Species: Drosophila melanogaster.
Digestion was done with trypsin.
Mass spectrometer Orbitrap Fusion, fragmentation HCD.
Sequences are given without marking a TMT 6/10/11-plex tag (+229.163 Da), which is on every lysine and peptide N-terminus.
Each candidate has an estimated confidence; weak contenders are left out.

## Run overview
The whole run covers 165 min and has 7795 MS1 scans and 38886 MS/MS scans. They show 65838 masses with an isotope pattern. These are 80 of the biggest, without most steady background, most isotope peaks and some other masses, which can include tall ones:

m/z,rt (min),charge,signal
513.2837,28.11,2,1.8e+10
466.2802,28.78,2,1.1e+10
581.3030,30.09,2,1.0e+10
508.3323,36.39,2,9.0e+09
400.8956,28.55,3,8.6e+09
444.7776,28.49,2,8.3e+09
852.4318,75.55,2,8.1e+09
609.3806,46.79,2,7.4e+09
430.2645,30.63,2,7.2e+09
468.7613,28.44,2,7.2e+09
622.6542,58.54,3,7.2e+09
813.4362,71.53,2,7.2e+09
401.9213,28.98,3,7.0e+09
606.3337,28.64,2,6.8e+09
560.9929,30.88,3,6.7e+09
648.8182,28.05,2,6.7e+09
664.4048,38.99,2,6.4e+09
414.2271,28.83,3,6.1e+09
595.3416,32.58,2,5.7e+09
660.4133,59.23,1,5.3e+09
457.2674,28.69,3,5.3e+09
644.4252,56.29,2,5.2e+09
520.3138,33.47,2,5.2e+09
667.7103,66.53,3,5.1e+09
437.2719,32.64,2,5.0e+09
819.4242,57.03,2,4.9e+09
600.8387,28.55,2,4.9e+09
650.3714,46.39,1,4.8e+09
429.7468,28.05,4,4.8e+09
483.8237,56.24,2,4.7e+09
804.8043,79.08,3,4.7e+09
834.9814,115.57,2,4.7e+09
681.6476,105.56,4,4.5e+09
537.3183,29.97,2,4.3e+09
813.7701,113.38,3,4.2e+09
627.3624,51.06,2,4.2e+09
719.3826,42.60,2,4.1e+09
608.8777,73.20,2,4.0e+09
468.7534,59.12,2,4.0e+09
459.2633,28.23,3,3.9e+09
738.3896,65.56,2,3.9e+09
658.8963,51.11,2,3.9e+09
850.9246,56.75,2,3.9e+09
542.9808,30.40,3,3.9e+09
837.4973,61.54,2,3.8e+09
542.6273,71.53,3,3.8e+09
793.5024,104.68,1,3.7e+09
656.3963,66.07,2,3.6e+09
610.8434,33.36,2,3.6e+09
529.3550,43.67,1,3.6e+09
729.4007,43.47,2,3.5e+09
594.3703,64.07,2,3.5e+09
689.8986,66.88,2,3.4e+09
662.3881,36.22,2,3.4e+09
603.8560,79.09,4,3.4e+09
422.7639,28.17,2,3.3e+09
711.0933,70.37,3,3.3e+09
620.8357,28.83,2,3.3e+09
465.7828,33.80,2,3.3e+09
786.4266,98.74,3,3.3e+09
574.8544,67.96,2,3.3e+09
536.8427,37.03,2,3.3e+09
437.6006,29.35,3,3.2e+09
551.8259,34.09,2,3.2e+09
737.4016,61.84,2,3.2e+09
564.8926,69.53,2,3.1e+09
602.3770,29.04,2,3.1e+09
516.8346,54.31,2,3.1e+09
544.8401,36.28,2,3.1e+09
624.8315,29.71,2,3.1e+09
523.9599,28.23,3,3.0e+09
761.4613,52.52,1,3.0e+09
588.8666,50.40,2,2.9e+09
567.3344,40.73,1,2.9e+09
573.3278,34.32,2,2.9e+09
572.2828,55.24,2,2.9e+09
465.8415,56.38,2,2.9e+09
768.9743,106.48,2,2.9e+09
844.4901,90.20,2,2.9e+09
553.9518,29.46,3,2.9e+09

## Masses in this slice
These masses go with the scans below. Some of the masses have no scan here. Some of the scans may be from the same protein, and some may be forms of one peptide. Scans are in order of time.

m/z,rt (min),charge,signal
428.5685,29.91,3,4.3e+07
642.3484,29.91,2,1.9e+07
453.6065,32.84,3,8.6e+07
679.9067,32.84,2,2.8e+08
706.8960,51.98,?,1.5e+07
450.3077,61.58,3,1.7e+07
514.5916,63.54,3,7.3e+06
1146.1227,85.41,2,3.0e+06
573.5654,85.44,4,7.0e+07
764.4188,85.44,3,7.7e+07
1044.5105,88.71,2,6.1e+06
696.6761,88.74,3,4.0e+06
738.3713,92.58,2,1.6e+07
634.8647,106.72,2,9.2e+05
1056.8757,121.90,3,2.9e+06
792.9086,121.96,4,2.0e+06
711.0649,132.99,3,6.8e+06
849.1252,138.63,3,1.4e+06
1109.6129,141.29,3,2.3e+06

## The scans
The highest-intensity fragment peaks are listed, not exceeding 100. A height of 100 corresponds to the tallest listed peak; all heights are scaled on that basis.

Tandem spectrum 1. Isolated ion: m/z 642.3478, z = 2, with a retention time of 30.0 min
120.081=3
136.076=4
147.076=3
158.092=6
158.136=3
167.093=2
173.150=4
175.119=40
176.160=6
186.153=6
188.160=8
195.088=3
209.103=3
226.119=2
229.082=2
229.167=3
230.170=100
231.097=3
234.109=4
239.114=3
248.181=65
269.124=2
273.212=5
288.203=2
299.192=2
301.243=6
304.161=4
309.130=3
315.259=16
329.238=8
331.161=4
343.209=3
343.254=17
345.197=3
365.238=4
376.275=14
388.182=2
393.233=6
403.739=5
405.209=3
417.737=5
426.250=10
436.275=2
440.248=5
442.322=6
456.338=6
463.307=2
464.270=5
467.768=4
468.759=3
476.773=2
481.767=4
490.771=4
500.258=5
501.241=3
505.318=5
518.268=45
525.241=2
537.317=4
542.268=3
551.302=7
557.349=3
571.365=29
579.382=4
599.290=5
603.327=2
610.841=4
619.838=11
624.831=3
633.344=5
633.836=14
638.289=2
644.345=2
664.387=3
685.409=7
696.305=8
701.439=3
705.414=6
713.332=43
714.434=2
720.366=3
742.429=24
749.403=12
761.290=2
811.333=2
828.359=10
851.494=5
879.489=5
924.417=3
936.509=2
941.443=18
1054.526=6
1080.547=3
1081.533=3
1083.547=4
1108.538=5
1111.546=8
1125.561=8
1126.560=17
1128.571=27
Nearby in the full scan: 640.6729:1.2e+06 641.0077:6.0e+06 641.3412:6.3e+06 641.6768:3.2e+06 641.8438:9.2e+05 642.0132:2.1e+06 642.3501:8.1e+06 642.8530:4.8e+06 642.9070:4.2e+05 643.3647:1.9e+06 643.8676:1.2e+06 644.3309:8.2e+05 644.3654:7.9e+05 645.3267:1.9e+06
Candidate: ILDNGHTER (prob. 99%)
From: DUF753 domain-containing protein (Dmel\CG13492, Q8MLU9)
Assigned peaks: {"158.092": "y1-NH3", "175.119": "y1", "230.170": "tag ion", "304.161": "y2", "309.130": "NGH internal", "315.259": "a1", "343.254": "b1", "388.182": "y3-NH3", "405.209": "y3", "440.248": "b6 2+", "456.338": "b2", "481.767": "b7-H2O 2+", "490.771": "b7 2+", "525.241": "y4-NH3", "542.268": "y4", "571.365": "b3", "599.290": "y5", "633.344": "precursor-H2O 2+", "633.836": "precursor-NH3 2+", "685.409": "b4", "696.305": "y6-NH3", "713.332": "y6", "714.434": "a5", "742.429": "b5", "811.333": "y7-NH3", "828.359": "y7", "851.494": "a6", "879.489": "b6", "924.417": "y8-NH3", "941.443": "y8"}

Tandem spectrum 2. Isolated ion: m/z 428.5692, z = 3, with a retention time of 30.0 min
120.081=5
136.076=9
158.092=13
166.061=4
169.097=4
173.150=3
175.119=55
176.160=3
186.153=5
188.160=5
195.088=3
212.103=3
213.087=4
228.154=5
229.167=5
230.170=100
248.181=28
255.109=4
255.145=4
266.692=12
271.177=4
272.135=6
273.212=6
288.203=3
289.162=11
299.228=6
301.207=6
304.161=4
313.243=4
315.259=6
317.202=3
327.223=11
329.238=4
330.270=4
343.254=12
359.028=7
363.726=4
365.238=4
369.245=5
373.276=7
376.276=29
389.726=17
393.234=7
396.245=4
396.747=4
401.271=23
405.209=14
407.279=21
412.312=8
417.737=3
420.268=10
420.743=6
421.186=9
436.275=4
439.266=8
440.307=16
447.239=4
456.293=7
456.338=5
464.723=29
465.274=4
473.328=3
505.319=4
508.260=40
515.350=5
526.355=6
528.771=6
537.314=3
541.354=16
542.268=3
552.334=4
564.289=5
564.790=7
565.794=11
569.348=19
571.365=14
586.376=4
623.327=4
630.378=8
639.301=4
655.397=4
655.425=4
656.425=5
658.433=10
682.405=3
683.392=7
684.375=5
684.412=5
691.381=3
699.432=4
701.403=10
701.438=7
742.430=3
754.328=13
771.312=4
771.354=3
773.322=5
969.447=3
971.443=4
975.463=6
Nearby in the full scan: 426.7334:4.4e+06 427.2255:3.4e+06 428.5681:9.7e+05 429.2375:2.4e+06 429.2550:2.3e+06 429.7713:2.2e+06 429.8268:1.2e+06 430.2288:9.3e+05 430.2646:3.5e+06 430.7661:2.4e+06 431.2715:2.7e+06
Same neutral mass as scan 1, at another charge and at about the same time. The peaks in common include scan 1's b1, b2, b3, b5, y1, y2, y3 and y4.
Candidate: ILDNGHTER (prob. 90%)
From: DUF753 domain-containing protein (Dmel\CG13492, Q8MLU9)
Assigned peaks: {"158.092": "y1-NH3", "175.119": "y1", "230.170": "tag ion", "304.161": "y2", "315.259": "a1", "343.254": "b1", "405.209": "y3", "456.338": "b2", "542.268": "y4", "571.365": "b3", "742.430": "b5"}

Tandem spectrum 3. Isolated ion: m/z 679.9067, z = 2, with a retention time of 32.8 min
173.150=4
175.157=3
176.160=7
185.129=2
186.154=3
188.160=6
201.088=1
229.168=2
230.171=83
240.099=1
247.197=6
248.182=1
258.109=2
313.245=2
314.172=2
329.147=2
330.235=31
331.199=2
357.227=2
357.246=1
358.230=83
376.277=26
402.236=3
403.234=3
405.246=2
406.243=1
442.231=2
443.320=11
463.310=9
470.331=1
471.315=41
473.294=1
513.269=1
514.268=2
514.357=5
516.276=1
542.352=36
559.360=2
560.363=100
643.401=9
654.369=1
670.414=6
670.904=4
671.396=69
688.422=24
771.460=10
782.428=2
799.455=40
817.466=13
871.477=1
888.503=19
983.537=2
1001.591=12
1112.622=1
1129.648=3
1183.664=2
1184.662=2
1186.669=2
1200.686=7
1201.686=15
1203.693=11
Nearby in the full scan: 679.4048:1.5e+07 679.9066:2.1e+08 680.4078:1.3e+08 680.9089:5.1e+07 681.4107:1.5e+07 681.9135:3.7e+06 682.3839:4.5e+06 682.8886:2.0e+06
Candidate: QLAEQPSK (prob. 99%)
From: LD35843p (Dmel\CG8187, Q7K1W5)
Assigned peaks: {"185.129": "LA internal", "201.088": "AE internal", "230.171": "tag ion", "240.099": "EQ-H2O internal", "258.109": "EQ internal", "314.172": "LAE internal", "329.147": "AEQ internal", "330.235": "a1", "358.230": "b1", "376.277": "y1", "442.231": "LAEQ internal", "443.320": "a2", "463.310": "y2", "471.315": "b2", "514.357": "a3", "542.352": "b3", "560.363": "y3", "643.401": "a4", "654.369": "b4-NH3", "670.414": "y4-H2O", "670.904": "precursor-H2O 2+", "671.396": "b4", "688.422": "y4", "771.460": "a5", "782.428": "b5-NH3", "799.455": "b5", "817.466": "y5", "871.477": "y6-NH3", "888.503": "y6", "983.537": "b7", "1001.591": "y7"}

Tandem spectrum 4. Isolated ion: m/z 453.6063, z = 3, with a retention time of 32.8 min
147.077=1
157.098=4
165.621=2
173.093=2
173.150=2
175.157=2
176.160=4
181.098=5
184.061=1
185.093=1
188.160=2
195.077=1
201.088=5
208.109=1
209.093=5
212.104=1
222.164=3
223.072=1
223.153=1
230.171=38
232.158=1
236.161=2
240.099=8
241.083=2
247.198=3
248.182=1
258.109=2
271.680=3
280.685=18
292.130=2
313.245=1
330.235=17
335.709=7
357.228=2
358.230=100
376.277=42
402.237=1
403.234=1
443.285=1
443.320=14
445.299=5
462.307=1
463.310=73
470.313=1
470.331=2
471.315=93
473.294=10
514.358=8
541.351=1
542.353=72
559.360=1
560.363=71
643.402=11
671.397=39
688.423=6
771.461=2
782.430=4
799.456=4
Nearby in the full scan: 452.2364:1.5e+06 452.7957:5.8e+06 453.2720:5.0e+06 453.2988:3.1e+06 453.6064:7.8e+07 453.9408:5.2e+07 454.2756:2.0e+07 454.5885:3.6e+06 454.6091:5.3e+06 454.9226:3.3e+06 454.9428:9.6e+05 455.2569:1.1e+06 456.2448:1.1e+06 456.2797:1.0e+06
The same neutral mass as scan 3, at another charge and at about the same time. Recurring here: that scan's b2, b3, b4, b5, y1, y2, y3 and y4.
Candidate: QLAEQPSK (prob. 99%)
From: LD35843p (Dmel\CG8187, Q7K1W5)
Assigned peaks: {"157.098": "PS-CO internal", "173.093": "AE-CO internal", "185.093": "PS internal", "201.088": "AE internal", "223.153": "y2-H2O 2+", "230.171": "tag ion", "232.158": "y2 2+", "240.099": "EQ-H2O internal", "258.109": "EQ internal", "271.680": "y3-H2O 2+", "280.685": "y3 2+", "330.235": "a1", "335.709": "y4-H2O 2+", "358.230": "b1", "376.277": "y1", "443.320": "a2", "445.299": "y2-H2O", "463.310": "y2", "471.315": "b2", "514.358": "a3", "542.353": "b3", "560.363": "y3", "643.402": "a4", "671.397": "b4", "688.423": "y4", "771.461": "a5", "782.430": "b5-NH3", "799.456": "b5"}

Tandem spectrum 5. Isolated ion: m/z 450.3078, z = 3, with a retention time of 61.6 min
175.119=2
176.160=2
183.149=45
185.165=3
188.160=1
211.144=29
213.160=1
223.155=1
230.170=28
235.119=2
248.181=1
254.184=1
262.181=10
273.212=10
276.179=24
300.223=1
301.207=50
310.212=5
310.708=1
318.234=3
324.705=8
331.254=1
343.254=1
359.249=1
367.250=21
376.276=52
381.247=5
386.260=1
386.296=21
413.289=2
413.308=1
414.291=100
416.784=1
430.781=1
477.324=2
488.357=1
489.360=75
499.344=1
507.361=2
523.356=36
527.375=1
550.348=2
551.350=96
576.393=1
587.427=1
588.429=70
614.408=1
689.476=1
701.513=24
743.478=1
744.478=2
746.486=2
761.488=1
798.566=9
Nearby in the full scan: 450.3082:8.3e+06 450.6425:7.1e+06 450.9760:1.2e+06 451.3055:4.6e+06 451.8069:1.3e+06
Candidate: ALHPLVLK (prob. 99%)
From: GH03795p (Dmel\CG18178, Q9VT38)
Assigned peaks: {"183.149": "PL-CO internal", "185.165": "LV-CO internal", "211.144": "PL internal", "213.160": "LV internal", "230.170": "tag ion", "235.119": "HP internal", "273.212": "a1", "276.179": "b3 2+", "301.207": "b1", "310.212": "PLV internal", "324.705": "b4 2+", "359.249": "y1-NH3", "376.276": "y1", "381.247": "b5 2+", "386.296": "a2", "414.291": "b2", "430.781": "b6 2+", "489.360": "y2", "523.356": "a3", "551.350": "b3", "588.429": "y3", "701.513": "y4", "743.478": "b5-H2O", "761.488": "b5", "798.566": "y5"}

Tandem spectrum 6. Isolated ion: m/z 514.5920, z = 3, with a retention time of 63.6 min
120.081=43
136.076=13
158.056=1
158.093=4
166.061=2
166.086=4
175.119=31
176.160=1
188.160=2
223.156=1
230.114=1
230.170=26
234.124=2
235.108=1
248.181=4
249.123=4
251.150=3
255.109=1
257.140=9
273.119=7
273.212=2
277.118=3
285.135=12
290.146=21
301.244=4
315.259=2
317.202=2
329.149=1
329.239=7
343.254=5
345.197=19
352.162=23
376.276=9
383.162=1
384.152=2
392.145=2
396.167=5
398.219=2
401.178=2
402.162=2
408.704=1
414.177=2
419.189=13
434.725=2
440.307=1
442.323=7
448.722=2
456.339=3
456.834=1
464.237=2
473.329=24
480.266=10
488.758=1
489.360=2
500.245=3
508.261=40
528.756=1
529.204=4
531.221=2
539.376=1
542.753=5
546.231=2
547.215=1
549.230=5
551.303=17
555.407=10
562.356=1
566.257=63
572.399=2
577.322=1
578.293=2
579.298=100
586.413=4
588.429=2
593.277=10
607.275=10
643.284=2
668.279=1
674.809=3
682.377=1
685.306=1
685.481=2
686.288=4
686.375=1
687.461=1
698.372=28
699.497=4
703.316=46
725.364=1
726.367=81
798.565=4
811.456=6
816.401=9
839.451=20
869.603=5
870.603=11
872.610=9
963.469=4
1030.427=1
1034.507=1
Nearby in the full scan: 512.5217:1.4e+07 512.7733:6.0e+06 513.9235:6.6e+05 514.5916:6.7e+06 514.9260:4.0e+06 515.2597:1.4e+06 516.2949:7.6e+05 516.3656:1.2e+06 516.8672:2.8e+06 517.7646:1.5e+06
Candidate: DYAFIHFEDR (prob. 99%)
From: AT04629p (CG17838-RE, C6SV30)
Assigned peaks: {"120.081": "Imm-F", "136.076": "Imm-Y", "158.093": "y1-NH3", "175.119": "y1", "223.156": "IH-CO internal", "230.170": "tag ion", "235.108": "YA internal", "249.123": "FE-CO internal", "251.150": "IH internal", "257.140": "HF-CO internal", "273.119": "y2-NH3", "277.118": "FE internal", "285.135": "HF internal", "290.146": "y2", "317.202": "a1", "345.197": "b1", "352.162": "y5 2+", "392.145": "FED internal", "396.167": "HFE-H2O internal", "398.219": "FIH internal", "401.178": "y3-H2O", "402.162": "y3-NH3", "408.704": "y6 2+", "414.177": "HFE internal", "419.189": "y3", "480.266": "a2", "488.758": "b6 2+", "508.261": "b2", "529.204": "HFED internal", "549.230": "y4-NH3", "551.303": "a3", "566.257": "y4", "579.298": "b3", "685.306": "y5-H2O", "686.288": "y5-NH3", "698.372": "a4", "703.316": "y5", "726.367": "b4", "811.456": "a5", "816.401": "y6", "839.451": "b5", "963.469": "y7", "1034.507": "y8"}

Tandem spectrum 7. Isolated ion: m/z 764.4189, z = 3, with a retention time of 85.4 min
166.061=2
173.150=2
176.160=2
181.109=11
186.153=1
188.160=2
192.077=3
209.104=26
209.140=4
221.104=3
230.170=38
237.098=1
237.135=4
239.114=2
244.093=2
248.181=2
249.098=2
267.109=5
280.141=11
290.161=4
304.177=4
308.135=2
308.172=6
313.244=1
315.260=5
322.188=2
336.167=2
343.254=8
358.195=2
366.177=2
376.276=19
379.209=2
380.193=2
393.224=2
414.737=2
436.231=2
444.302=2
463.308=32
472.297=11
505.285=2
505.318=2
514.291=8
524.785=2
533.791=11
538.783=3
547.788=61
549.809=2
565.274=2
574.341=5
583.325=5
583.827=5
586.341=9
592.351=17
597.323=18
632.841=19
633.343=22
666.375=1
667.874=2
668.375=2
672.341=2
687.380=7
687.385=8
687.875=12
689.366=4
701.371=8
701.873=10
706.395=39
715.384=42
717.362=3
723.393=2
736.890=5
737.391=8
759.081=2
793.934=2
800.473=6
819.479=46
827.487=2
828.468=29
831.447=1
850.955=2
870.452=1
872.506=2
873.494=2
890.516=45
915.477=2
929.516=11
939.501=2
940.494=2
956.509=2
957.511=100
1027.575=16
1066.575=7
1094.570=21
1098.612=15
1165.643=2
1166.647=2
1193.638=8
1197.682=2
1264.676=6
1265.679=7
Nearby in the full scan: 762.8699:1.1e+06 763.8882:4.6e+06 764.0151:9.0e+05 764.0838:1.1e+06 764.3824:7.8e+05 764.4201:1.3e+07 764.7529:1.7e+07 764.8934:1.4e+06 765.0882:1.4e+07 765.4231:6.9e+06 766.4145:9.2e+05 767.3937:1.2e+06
Candidate: LENELEHVAHALNESK (prob. 99%)
From: LD35843p (Dmel\CG8187, Q7K1W5)
Assigned peaks: {"181.109": "AH-CO internal", "209.104": "AH internal", "209.140": "HV-CO internal", "230.170": "tag ion", "237.135": "HV internal", "239.114": "EH-CO internal", "244.093": "EN internal", "249.098": "EH-H2O internal", "267.109": "EH internal", "280.141": "AHA internal", "308.172": "HVA internal", "315.260": "a1", "322.188": "HAL internal", "343.254": "b1", "366.177": "EHV internal", "376.276": "y1", "379.209": "VAHA internal", "380.193": "LEH internal", "393.224": "AHAL internal", "436.231": "HALN internal", "444.302": "a2", "463.308": "y2", "472.297": "b2", "505.285": "y7-H2O 2+", "514.291": "y7 2+", "538.783": "b7-H2O 2+", "547.788": "b7 2+", "549.809": "y8 2+", "574.341": "y3-H2O", "586.341": "b3", "592.351": "y3", "597.323": "b8 2+", "632.841": "b9 2+", "633.343": "b9 2+ iso1", "667.874": "y10 2+", "668.375": "y10 2+ iso1", "687.385": "a4", "689.366": "y4-NH3", "701.371": "b10 2+", "701.873": "b10 2+ iso1", "706.395": "y4", "715.384": "b4", "723.393": "y11-H2O 2+", "736.890": "b11 2+", "737.391": "b11 2+ iso1", "800.473": "a5", "819.479": "y5", "828.468": "b5", "872.506": "y6-H2O", "873.494": "y6-NH3", "890.516": "y6", "929.516": "a6", "939.501": "b6-H2O", "957.511": "b6", "1027.575": "y7", "1066.575": "a7", "1094.570": "b7", "1098.612": "y8", "1165.643": "a8", "1166.647": "a8 iso1", "1193.638": "b8", "1197.682": "y9", "1264.676": "b9", "1265.679": "b9 iso1"}

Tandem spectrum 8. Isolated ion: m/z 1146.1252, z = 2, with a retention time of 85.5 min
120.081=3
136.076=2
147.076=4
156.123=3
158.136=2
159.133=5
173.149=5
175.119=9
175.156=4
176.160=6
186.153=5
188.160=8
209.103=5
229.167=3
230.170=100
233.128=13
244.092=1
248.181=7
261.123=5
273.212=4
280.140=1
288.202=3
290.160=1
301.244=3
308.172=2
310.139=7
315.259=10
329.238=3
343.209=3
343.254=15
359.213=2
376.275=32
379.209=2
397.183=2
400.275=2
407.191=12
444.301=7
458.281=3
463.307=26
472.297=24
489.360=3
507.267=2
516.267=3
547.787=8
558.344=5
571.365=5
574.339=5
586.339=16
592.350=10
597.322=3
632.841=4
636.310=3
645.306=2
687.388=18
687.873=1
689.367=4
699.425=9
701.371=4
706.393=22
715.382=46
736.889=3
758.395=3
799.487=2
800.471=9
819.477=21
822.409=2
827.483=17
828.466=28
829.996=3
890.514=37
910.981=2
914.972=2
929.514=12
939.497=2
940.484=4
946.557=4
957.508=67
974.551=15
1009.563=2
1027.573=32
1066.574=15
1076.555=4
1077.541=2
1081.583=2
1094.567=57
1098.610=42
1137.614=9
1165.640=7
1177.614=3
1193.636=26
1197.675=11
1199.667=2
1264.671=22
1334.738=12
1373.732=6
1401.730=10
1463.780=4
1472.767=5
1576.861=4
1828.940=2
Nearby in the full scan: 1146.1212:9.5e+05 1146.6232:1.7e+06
The same neutral mass as scan 7, at another charge and at about the same time. The peaks in common include that scan's y2, y3, y4, y5, y6, y7, y8 and y9.
Candidate: LENELEHVAHALNESK (prob. 99%)
From: LD35843p (Dmel\CG8187, Q7K1W5)
Assigned peaks: {"209.103": "AH internal", "230.170": "tag ion", "244.092": "EN internal", "280.140": "AHA internal", "308.172": "HVA internal", "315.259": "a1", "343.254": "b1", "376.275": "y1", "379.209": "VAHA internal", "444.301": "a2", "463.307": "y2", "472.297": "b2", "558.344": "a3", "574.339": "y3-H2O", "586.339": "b3", "592.350": "y3", "597.322": "b8 2+", "632.841": "b9 2+", "687.388": "a4", "689.367": "y4-NH3", "701.371": "b10 2+", "706.393": "y4", "715.382": "b4", "736.889": "b11 2+", "800.471": "a5", "819.477": "y5", "828.466": "b5", "890.514": "y6", "914.972": "b14 2+", "929.514": "a6", "939.497": "b6-H2O", "940.484": "b6-NH3", "957.508": "b6", "1009.563": "y7-H2O", "1027.573": "y7", "1066.574": "a7", "1076.555": "b7-H2O", "1077.541": "b7-NH3", "1081.583": "y8-NH3", "1094.567": "b7", "1098.610": "y8", "1137.614": "precursor-NH3 2+", "1165.640": "a8", "1193.636": "b8", "1197.675": "y9", "1264.671": "b9", "1334.738": "y10", "1373.732": "a10", "1401.730": "b10", "1463.780": "y11", "1472.767": "b11", "1576.861": "y12", "1828.940": "b14"}

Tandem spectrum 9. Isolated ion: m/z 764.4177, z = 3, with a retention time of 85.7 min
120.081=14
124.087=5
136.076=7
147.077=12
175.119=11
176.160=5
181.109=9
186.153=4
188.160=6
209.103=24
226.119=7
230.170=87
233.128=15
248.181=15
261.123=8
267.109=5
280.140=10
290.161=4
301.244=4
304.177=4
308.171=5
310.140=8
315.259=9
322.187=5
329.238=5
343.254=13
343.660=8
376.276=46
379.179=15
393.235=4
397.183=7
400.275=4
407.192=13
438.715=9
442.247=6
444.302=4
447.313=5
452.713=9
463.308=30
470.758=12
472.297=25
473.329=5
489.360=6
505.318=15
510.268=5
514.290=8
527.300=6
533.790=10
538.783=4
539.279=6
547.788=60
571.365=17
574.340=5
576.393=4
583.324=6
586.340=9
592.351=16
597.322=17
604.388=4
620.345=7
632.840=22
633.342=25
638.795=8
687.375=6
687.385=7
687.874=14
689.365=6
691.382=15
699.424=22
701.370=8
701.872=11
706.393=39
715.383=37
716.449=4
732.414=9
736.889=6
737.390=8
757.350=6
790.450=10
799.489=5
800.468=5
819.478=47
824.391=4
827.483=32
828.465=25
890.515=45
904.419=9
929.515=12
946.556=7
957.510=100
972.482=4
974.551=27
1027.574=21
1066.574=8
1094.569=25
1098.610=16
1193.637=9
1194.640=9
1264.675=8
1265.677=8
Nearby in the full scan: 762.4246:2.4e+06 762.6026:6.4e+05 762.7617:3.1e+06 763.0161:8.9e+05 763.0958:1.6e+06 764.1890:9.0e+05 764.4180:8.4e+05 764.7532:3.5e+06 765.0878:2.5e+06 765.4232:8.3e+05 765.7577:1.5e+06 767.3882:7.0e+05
The same precursor as scan 7 and at about the same time. Shared peaks include that scan's y2, y3, y4, y5, y6, y7, y7 2+ and y8.
Candidate: LENELEHVAHALNESK (prob. 99%)
From: LD35843p (Dmel\CG8187, Q7K1W5)
Assigned peaks: {"181.109": "AH-CO internal", "209.103": "AH internal", "230.170": "tag ion", "267.109": "EH internal", "280.140": "AHA internal", "308.171": "HVA internal", "315.259": "a1", "322.187": "HAL internal", "343.254": "b1", "376.276": "y1", "444.302": "a2", "463.308": "y2", "472.297": "b2", "514.290": "y7 2+", "538.783": "b7-H2O 2+", "539.279": "b7-NH3 2+", "547.788": "b7 2+", "574.340": "y3-H2O", "586.340": "b3", "592.351": "y3", "597.322": "b8 2+", "632.840": "b9 2+", "633.342": "b9 2+ iso1", "687.385": "a4", "689.365": "y4-NH3", "701.370": "b10 2+", "701.872": "b10 2+ iso1", "706.393": "y4", "715.383": "b4", "736.889": "b11 2+", "737.390": "b11 2+ iso1", "800.468": "a5", "819.478": "y5", "828.465": "b5", "890.515": "y6", "929.515": "a6", "957.510": "b6", "1027.574": "y7", "1066.574": "a7", "1094.569": "b7", "1098.610": "y8", "1193.637": "b8", "1194.640": "b8 iso1", "1264.675": "b9", "1265.677": "b9 iso1"}

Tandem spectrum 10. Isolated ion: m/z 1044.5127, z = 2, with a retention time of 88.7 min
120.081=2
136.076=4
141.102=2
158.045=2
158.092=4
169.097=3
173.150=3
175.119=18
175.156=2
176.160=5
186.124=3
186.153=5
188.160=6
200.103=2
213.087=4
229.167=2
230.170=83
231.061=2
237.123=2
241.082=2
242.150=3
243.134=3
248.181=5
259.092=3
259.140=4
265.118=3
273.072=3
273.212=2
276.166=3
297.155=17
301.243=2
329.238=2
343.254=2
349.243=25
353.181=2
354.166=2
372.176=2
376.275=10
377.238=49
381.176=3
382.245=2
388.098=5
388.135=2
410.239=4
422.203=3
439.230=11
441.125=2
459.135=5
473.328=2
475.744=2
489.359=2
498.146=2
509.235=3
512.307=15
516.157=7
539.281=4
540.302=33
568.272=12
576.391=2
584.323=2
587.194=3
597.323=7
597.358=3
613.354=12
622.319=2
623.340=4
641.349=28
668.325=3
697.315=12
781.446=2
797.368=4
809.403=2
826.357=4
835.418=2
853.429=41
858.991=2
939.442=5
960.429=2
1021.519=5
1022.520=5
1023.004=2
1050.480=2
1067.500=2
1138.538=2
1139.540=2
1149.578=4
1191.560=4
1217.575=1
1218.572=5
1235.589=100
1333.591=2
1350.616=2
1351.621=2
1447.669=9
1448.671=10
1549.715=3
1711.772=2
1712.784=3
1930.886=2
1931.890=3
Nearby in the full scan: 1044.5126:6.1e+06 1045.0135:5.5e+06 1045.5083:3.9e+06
Candidate: FYTPDPAQLEEEYTR (prob. 99%)
From: Moesin/ezrin/radixin homolog 1 (Cdep, A8JQT5)
Assigned peaks: {"120.081": "Imm-F", "136.076": "Imm-Y", "141.102": "PA-CO internal", "158.092": "y1-NH3", "169.097": "PA internal", "175.119": "y1", "200.103": "AQ internal", "213.087": "PD internal", "230.170": "tag ion", "237.123": "YT-CO internal", "241.082": "EE-H2O internal", "242.150": "QL internal", "243.134": "LE internal", "259.092": "EE internal", "259.140": "y2-NH3", "265.118": "YT internal", "276.166": "y2", "297.155": "PAQ internal", "349.243": "a1", "354.166": "LEE-H2O internal", "372.176": "LEE internal", "377.238": "b1", "381.176": "PDPA internal", "388.135": "EEE internal", "410.239": "PAQL internal", "422.203": "y3-NH3", "439.230": "y3", "509.235": "PDPAQ internal", "512.307": "a2", "539.281": "PAQLE internal", "540.302": "b2", "568.272": "y4", "613.354": "a3", "622.319": "PDPAQL internal", "623.340": "b3-H2O", "641.349": "b3", "668.325": "PAQLEE internal", "697.315": "y5", "826.357": "y6", "835.418": "b5-H2O", "853.429": "b5", "939.442": "y7", "1021.519": "b7", "1022.520": "b7 iso1", "1050.480": "y8-NH3", "1067.500": "y8", "1138.538": "y9", "1139.540": "y9 iso1", "1149.578": "b8", "1217.575": "y10-H2O", "1218.572": "y10-NH3", "1235.589": "y10", "1333.591": "y11-NH3", "1350.616": "y11", "1351.621": "y11 iso1", "1447.669": "y12", "1448.671": "y12 iso1", "1711.772": "y14", "1712.784": "y14 iso1"}

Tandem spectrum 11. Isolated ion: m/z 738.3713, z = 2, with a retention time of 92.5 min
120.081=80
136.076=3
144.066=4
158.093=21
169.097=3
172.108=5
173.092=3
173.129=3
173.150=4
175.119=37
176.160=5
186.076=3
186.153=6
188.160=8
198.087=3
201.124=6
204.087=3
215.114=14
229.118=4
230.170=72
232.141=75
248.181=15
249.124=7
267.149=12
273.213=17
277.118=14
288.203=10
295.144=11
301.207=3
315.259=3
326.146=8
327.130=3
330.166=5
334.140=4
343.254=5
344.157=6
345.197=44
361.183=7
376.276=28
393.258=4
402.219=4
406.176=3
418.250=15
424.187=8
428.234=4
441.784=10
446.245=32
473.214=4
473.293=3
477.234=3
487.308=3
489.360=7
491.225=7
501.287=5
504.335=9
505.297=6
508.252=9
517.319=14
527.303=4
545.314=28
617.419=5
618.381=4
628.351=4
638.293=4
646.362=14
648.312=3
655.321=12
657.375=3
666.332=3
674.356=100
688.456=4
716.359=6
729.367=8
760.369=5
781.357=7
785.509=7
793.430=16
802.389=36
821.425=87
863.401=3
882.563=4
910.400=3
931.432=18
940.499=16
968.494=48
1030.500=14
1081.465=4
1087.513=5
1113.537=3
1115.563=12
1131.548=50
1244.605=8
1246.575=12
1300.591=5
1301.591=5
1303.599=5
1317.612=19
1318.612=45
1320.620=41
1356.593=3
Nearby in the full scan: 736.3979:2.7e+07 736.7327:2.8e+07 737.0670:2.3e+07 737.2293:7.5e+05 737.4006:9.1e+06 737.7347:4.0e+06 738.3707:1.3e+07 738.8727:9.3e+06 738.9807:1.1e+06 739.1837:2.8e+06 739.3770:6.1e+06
Candidate: DTVEFFFEGR (prob. 99%)
From: Moesin/ezrin/radixin homolog 1 (Cdep, A8JQT5)
Assigned peaks: {"120.081": "Imm-F", "158.093": "y1-NH3", "173.129": "TV-CO internal", "175.119": "y1", "201.124": "TV internal", "215.114": "y2-NH3", "229.118": "VE internal", "230.170": "tag ion", "232.141": "y2", "249.124": "EF-CO internal", "267.149": "FF-CO internal", "277.118": "EF internal", "295.144": "FF internal", "330.166": "TVE internal", "334.140": "FEG internal", "344.157": "y3-NH3", "345.197": "b1", "361.183": "y3", "406.176": "EFF-H2O internal", "418.250": "a2", "424.187": "EFF internal", "428.234": "b2-H2O", "446.245": "b2", "477.234": "TVEF internal", "491.225": "y4-NH3", "508.252": "y4", "517.319": "a3", "527.303": "b3-H2O", "545.314": "b3", "638.293": "y5-NH3", "646.362": "a4", "655.321": "y5", "674.356": "b4", "729.367": "precursor-H2O 2+", "793.430": "a5", "802.389": "y6", "821.425": "b5", "931.432": "y7", "940.499": "a6", "968.494": "b6", "1030.500": "y8", "1113.537": "y9-H2O", "1115.563": "b7", "1131.548": "y9", "1244.605": "b8"}

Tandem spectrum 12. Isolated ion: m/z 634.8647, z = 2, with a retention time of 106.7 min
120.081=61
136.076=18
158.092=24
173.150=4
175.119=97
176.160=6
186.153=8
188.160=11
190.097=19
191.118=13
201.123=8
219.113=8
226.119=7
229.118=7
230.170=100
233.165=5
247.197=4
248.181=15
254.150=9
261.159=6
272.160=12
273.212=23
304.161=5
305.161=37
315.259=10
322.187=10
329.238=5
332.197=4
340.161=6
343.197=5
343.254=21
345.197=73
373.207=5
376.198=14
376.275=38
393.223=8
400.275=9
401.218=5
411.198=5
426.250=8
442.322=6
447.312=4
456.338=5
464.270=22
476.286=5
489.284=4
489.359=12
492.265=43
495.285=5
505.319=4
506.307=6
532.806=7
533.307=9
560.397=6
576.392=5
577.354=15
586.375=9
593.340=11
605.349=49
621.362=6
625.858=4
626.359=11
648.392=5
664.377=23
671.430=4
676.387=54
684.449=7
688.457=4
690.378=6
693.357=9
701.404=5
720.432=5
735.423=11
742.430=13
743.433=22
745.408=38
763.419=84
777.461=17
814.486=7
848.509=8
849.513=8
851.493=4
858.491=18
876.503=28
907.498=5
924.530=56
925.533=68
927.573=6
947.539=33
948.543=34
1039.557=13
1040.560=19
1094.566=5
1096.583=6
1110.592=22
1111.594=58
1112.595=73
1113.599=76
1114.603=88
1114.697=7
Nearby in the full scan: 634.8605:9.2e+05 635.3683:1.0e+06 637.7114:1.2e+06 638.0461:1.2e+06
Candidate: DFLASLAFR (prob. 99%)
From: Tyrosine 3-monooxygenase (ple, P18459)
Assigned peaks: {"120.081": "Imm-F", "158.092": "y1-NH3", "175.119": "y1", "191.118": "AF-CO internal", "201.123": "SL internal", "219.113": "AF internal", "230.170": "tag ion", "233.165": "FL-CO internal", "254.150": "LAS-H2O internal", "261.159": "FL internal", "272.160": "LAS internal", "305.161": "y2-NH3", "322.187": "y2", "332.197": "FLA internal", "343.197": "ASLA internal", "345.197": "b1", "376.198": "y3-NH3", "393.223": "y3", "464.270": "a2", "489.284": "y4-NH3", "492.265": "b2", "506.307": "y4", "577.354": "a3", "593.340": "y5", "605.349": "b3", "625.858": "precursor-H2O 2+", "648.392": "a4", "664.377": "y6", "676.387": "b4", "735.423": "a5", "745.408": "b5-H2O", "763.419": "b5", "777.461": "y7", "848.509": "a6", "849.513": "a6 iso1", "858.491": "b6-H2O", "876.503": "b6", "907.498": "y8-NH3", "924.530": "y8", "947.539": "b7", "948.543": "b7 iso1"}

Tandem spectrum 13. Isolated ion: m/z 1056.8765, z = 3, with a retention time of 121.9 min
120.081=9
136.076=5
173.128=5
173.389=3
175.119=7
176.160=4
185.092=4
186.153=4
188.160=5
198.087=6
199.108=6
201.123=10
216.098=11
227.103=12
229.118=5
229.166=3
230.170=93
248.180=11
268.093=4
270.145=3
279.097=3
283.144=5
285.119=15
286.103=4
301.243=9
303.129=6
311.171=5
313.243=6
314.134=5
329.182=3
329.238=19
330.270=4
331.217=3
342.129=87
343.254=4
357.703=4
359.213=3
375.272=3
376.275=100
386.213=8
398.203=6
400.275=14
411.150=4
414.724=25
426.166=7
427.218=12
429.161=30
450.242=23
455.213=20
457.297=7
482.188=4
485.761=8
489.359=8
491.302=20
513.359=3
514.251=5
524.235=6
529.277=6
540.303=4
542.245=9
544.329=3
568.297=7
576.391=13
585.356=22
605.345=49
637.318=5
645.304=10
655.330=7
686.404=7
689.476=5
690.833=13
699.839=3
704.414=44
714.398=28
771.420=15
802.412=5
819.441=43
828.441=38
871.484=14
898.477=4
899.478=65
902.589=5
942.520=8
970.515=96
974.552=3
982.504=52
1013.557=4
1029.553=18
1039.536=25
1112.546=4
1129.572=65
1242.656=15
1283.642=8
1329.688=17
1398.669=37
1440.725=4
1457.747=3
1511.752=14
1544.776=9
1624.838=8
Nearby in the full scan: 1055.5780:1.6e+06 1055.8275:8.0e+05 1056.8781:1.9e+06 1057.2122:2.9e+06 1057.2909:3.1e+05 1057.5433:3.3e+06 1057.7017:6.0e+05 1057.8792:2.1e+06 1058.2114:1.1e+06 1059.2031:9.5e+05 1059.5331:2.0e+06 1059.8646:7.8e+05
Candidate: VAGQEGGAASPEDLLSQSIFYDVNDK (prob. 99%)
From: Nuclear pore complex protein Nup160 homolog (Nup160, Q9VKJ3)
Assigned peaks: {"120.081": "Imm-F", "136.076": "Imm-Y", "173.128": "LS-CO internal", "185.092": "SP internal", "198.087": "SQ-H2O internal", "199.108": "PE-CO internal", "201.123": "LS internal", "216.098": "SQ internal", "227.103": "PE internal", "229.118": "DL internal", "230.170": "tag ion", "279.097": "YD internal", "285.119": "SQS-H2O internal", "301.243": "a1", "303.129": "SQS internal", "311.171": "LSQ-H2O internal", "314.134": "SPE internal", "329.182": "LSQ internal", "329.238": "b1", "342.129": "PED internal", "376.275": "y1", "400.275": "b2", "426.166": "FYD internal", "429.161": "SPED internal", "455.213": "PEDL internal", "457.297": "b3", "491.302": "y2", "568.297": "PEDLL internal", "585.356": "b4", "605.345": "y3", "655.330": "PEDLLS internal", "686.404": "y4-H2O", "704.414": "y4", "714.398": "b5", "771.420": "b6", "802.412": "y5-NH3", "819.441": "y5", "828.441": "b7", "871.484": "a8", "899.478": "b8", "942.520": "a9", "970.515": "b9", "982.504": "y6", "1039.536": "b10-H2O", "1112.546": "y7-NH3", "1129.572": "y7", "1242.656": "y8", "1283.642": "b12", "1329.688": "y9", "1398.669": "b13", "1440.725": "y10-NH3", "1457.747": "y10", "1511.752": "b14", "1544.776": "y11", "1624.838": "b15"}

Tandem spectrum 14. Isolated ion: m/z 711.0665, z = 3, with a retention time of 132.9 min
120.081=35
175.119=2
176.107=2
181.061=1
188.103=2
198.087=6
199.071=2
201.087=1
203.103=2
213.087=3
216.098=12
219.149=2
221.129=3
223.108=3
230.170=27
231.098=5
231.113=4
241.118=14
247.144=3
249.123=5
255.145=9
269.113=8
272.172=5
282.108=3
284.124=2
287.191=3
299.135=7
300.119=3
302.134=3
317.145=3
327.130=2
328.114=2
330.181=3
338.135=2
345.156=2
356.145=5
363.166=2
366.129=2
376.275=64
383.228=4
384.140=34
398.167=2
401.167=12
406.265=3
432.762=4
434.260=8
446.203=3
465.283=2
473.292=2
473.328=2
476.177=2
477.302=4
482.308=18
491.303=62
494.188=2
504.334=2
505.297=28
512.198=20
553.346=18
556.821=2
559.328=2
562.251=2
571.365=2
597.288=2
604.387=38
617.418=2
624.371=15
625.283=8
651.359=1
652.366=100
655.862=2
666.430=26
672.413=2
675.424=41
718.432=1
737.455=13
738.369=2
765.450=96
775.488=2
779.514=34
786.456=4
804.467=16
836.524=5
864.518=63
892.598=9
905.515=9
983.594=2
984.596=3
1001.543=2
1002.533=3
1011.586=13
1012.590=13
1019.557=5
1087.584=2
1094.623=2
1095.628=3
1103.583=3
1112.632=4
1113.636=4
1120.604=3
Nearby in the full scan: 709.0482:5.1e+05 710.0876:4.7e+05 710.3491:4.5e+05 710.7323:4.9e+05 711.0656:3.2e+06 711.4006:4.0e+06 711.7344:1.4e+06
Candidate: GFAFIVFTNTEAIDK (prob. 99%)
From: RNA-binding protein squid (sqd, Q08473)
Assigned peaks: {"120.081": "Imm-F", "188.103": "TN-CO internal", "198.087": "TN-H2O internal", "201.087": "EA internal", "203.103": "TE-CO internal", "213.087": "TE-H2O internal", "216.098": "TN internal", "219.149": "VF-CO internal", "221.129": "FT-CO internal", "230.170": "tag ion", "231.098": "TE internal", "231.113": "FT-H2O internal", "247.144": "VF internal", "249.123": "FT internal", "284.124": "TEA-H2O internal", "287.191": "b1", "299.135": "TNT-H2O internal", "302.134": "TEA internal", "317.145": "TNT internal", "345.156": "FTN-H2O internal", "363.166": "FTN internal", "376.275": "y1", "406.265": "a2", "434.260": "b2", "473.292": "y2-H2O", "477.302": "a3", "491.303": "y2", "505.297": "b3", "604.387": "y3", "624.371": "a4", "652.366": "b4", "675.424": "y4", "737.455": "a5", "765.450": "b5", "786.456": "y5-H2O", "804.467": "y5", "836.524": "a6", "864.518": "b6", "905.515": "y6", "983.594": "a7", "984.596": "a7 iso1", "1001.543": "y7-H2O", "1002.533": "y7-NH3", "1011.586": "b7", "1012.590": "b7 iso1", "1019.557": "y7", "1094.623": "b8-H2O", "1095.628": "b8-H2O iso1", "1103.583": "y8-NH3", "1112.632": "b8", "1113.636": "b8 iso1", "1120.604": "y8"}

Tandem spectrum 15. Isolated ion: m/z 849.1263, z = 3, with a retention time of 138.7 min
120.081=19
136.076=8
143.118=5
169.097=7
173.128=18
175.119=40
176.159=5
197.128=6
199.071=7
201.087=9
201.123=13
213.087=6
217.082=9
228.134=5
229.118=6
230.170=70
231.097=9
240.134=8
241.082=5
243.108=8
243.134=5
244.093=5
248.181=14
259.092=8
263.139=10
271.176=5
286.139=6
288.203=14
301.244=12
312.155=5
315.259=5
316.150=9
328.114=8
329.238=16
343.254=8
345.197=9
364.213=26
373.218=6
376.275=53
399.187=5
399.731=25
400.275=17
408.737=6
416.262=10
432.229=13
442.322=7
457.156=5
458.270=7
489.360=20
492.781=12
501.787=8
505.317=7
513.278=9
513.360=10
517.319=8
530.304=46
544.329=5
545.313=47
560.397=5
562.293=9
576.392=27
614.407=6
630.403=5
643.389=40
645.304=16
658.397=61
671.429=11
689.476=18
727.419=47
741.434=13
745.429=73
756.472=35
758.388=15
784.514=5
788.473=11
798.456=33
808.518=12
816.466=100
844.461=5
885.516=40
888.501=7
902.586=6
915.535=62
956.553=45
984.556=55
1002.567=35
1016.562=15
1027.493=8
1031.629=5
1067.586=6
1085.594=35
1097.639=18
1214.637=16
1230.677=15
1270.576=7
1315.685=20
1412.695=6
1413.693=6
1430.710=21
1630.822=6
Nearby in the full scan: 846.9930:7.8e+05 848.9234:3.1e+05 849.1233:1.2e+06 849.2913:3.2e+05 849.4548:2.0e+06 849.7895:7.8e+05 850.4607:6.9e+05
Candidate: DSLLSAVSIDTEEAELLNQLR (prob. 99%)
From: Moesin/ezrin/radixin homolog 1 (Cdep, A8JQT5)
Assigned peaks: {"173.128": "SL-CO internal", "175.119": "y1", "199.071": "DT-H2O internal", "201.087": "EA internal", "201.123": "SL internal", "213.087": "TE-H2O internal", "217.082": "DT internal", "228.134": "LN internal", "229.118": "ID internal", "230.170": "tag ion", "231.097": "TE internal", "241.082": "EE-H2O internal", "243.108": "NQ internal", "243.134": "EL internal", "259.092": "EE internal", "271.176": "y2-NH3", "288.203": "y2", "316.150": "SID internal", "345.197": "b1", "416.262": "y3", "432.229": "b2", "513.278": "y4-NH3", "517.319": "a3", "530.304": "y4", "545.313": "b3", "630.403": "a4", "643.389": "y5", "658.397": "b4", "727.419": "b5-H2O", "745.429": "b5", "756.472": "y6", "788.473": "a6", "798.456": "b6-H2O", "816.466": "b6", "885.516": "y7", "915.535": "b7", "956.553": "y8", "984.556": "b8-H2O", "1002.567": "b8", "1067.586": "y9-H2O", "1085.594": "y9", "1097.639": "b9-H2O", "1214.637": "y10", "1230.677": "b10", "1315.685": "y11", "1412.695": "y12-H2O", "1413.693": "y12-NH3", "1430.710": "y12", "1630.822": "y14"}

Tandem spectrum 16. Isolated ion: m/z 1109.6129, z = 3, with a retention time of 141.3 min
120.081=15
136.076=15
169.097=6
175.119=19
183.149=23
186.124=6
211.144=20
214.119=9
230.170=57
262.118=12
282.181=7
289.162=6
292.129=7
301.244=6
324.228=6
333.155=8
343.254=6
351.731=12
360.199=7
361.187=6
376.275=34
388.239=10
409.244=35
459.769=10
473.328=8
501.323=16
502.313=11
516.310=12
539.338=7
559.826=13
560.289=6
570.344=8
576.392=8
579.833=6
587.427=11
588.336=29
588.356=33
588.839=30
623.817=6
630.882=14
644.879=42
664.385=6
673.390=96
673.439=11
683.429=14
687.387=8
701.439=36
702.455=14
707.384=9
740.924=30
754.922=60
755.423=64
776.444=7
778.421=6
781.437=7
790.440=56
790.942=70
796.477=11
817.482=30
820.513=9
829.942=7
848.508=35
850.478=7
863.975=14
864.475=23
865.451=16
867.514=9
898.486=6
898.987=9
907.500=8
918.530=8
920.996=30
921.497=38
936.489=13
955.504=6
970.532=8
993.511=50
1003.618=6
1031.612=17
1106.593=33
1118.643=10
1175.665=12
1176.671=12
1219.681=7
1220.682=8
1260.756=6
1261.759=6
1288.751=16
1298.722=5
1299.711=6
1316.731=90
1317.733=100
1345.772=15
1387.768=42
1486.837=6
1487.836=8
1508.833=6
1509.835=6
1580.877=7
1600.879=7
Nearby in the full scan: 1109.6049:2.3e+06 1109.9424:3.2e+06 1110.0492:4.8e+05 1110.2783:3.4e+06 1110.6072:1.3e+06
Candidate: KDDTLSGLGYAFNVAPLLGASASFIANR (prob. 99%)
From: Dolichyl-diphosphooligosaccharide--protein glycosyltransferase subunit 2 (OstDelta, Q7K110)
Assigned peaks: {"120.081": "Imm-F", "136.076": "Imm-Y", "169.097": "AP internal", "175.119": "y1", "183.149": "PL-CO internal", "186.124": "NV-CO internal", "211.144": "PL internal", "214.119": "NV internal", "230.170": "tag ion", "262.118": "FN internal", "282.181": "APL internal", "289.162": "y2", "292.129": "GYA internal", "324.228": "PLL internal", "333.155": "AFN internal", "351.731": "b2 2+", "360.199": "y3", "361.187": "FNV internal", "409.244": "b3 2+", "459.769": "b4 2+", "516.310": "b5 2+", "559.826": "b6 2+", "587.427": "b1", "588.336": "b7 2+", "588.839": "b7 2+ iso1", "644.879": "b8 2+", "664.385": "b9-H2O 2+", "673.390": "b9 2+", "702.455": "b2", "707.384": "y6", "754.922": "b10 2+", "755.423": "b10 2+ iso1", "778.421": "y7", "781.437": "b11-H2O 2+", "790.440": "b11 2+", "790.942": "b11 2+ iso1", "817.482": "b3", "863.975": "b12 2+", "864.475": "b12 2+ iso1", "865.451": "y8", "918.530": "b4", "920.996": "b13 2+", "921.497": "b13 2+ iso1", "936.489": "y9", "970.532": "b14 2+", "993.511": "y10", "1003.618": "a5", "1031.612": "b5", "1106.593": "y11", "1118.643": "b6", "1175.665": "b7", "1176.671": "b7 iso1", "1219.681": "y12", "1220.682": "y12 iso1", "1260.756": "a8", "1261.759": "a8 iso1", "1288.751": "b8", "1298.722": "y13-H2O", "1299.711": "y13-NH3", "1316.731": "y13", "1317.733": "y13 iso1", "1345.772": "b9", "1387.768": "y14", "1486.837": "y15", "1487.836": "y15 iso1", "1508.833": "b10", "1509.835": "b10 iso1", "1600.879": "y16"}

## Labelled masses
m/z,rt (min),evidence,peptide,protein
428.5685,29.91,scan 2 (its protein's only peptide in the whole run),ILDNGHTER,DUF753 domain-containing protein (Q8MLU9) (rests on one peptide)
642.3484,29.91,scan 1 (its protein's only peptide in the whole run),ILDNGHTER,DUF753 domain-containing protein (Q8MLU9) (rests on one peptide)
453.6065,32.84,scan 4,QLAEQPSK,LD35843p (Q7K1W5)
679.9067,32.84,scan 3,QLAEQPSK,LD35843p (Q7K1W5)
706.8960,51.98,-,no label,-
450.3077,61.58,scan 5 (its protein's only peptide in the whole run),ALHPLVLK,GH03795p (Q9VT38) (rests on one peptide)
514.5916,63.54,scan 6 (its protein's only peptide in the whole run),DYAFIHFEDR,AT04629p (C6SV30) (rests on one peptide)
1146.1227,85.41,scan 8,LENELEHVAHALNESK,LD35843p (Q7K1W5)
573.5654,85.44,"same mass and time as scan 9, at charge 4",LENELEHVAHALNESK,LD35843p (Q7K1W5)
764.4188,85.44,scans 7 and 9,LENELEHVAHALNESK,LD35843p (Q7K1W5)
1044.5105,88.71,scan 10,FYTPDPAQLEEEYTR,Cdep
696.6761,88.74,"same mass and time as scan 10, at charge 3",FYTPDPAQLEEEYTR,Cdep
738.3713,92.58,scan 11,DTVEFFFEGR,Cdep
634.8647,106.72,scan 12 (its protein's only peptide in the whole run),DFLASLAFR,ple (rests on one peptide)
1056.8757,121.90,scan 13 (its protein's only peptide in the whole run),VAGQEGGAASPEDLLSQSIFYDVNDK,Nup160 (rests on one peptide)
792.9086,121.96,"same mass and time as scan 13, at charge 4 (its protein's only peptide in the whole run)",VAGQEGGAASPEDLLSQSIFYDVNDK,Nup160 (rests on one peptide)
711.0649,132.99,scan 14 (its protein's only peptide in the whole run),GFAFIVFTNTEAIDK,sqd (rests on one peptide)
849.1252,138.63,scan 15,DSLLSAVSIDTEEAELLNQLR,Cdep
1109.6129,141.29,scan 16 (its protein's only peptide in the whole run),KDDTLSGLGYAFNVAPLLGASASFIANR,OstDelta (rests on one peptide)

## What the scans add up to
- Scans 3, 4, 7, 8 and 9: 2 peptides of LD35843p (Dmel\CG8187, Q7K1W5). These scans cover residues 108-115 and 313-328 of its 376 residues.
- Scans 10, 11 and 15: 3 peptides of Moesin/ezrin/radixin homolog 1 (Cdep, A8JQT5). These scans cover residues 150-164, 324-333 and 2128-2148 of its 4273 residues.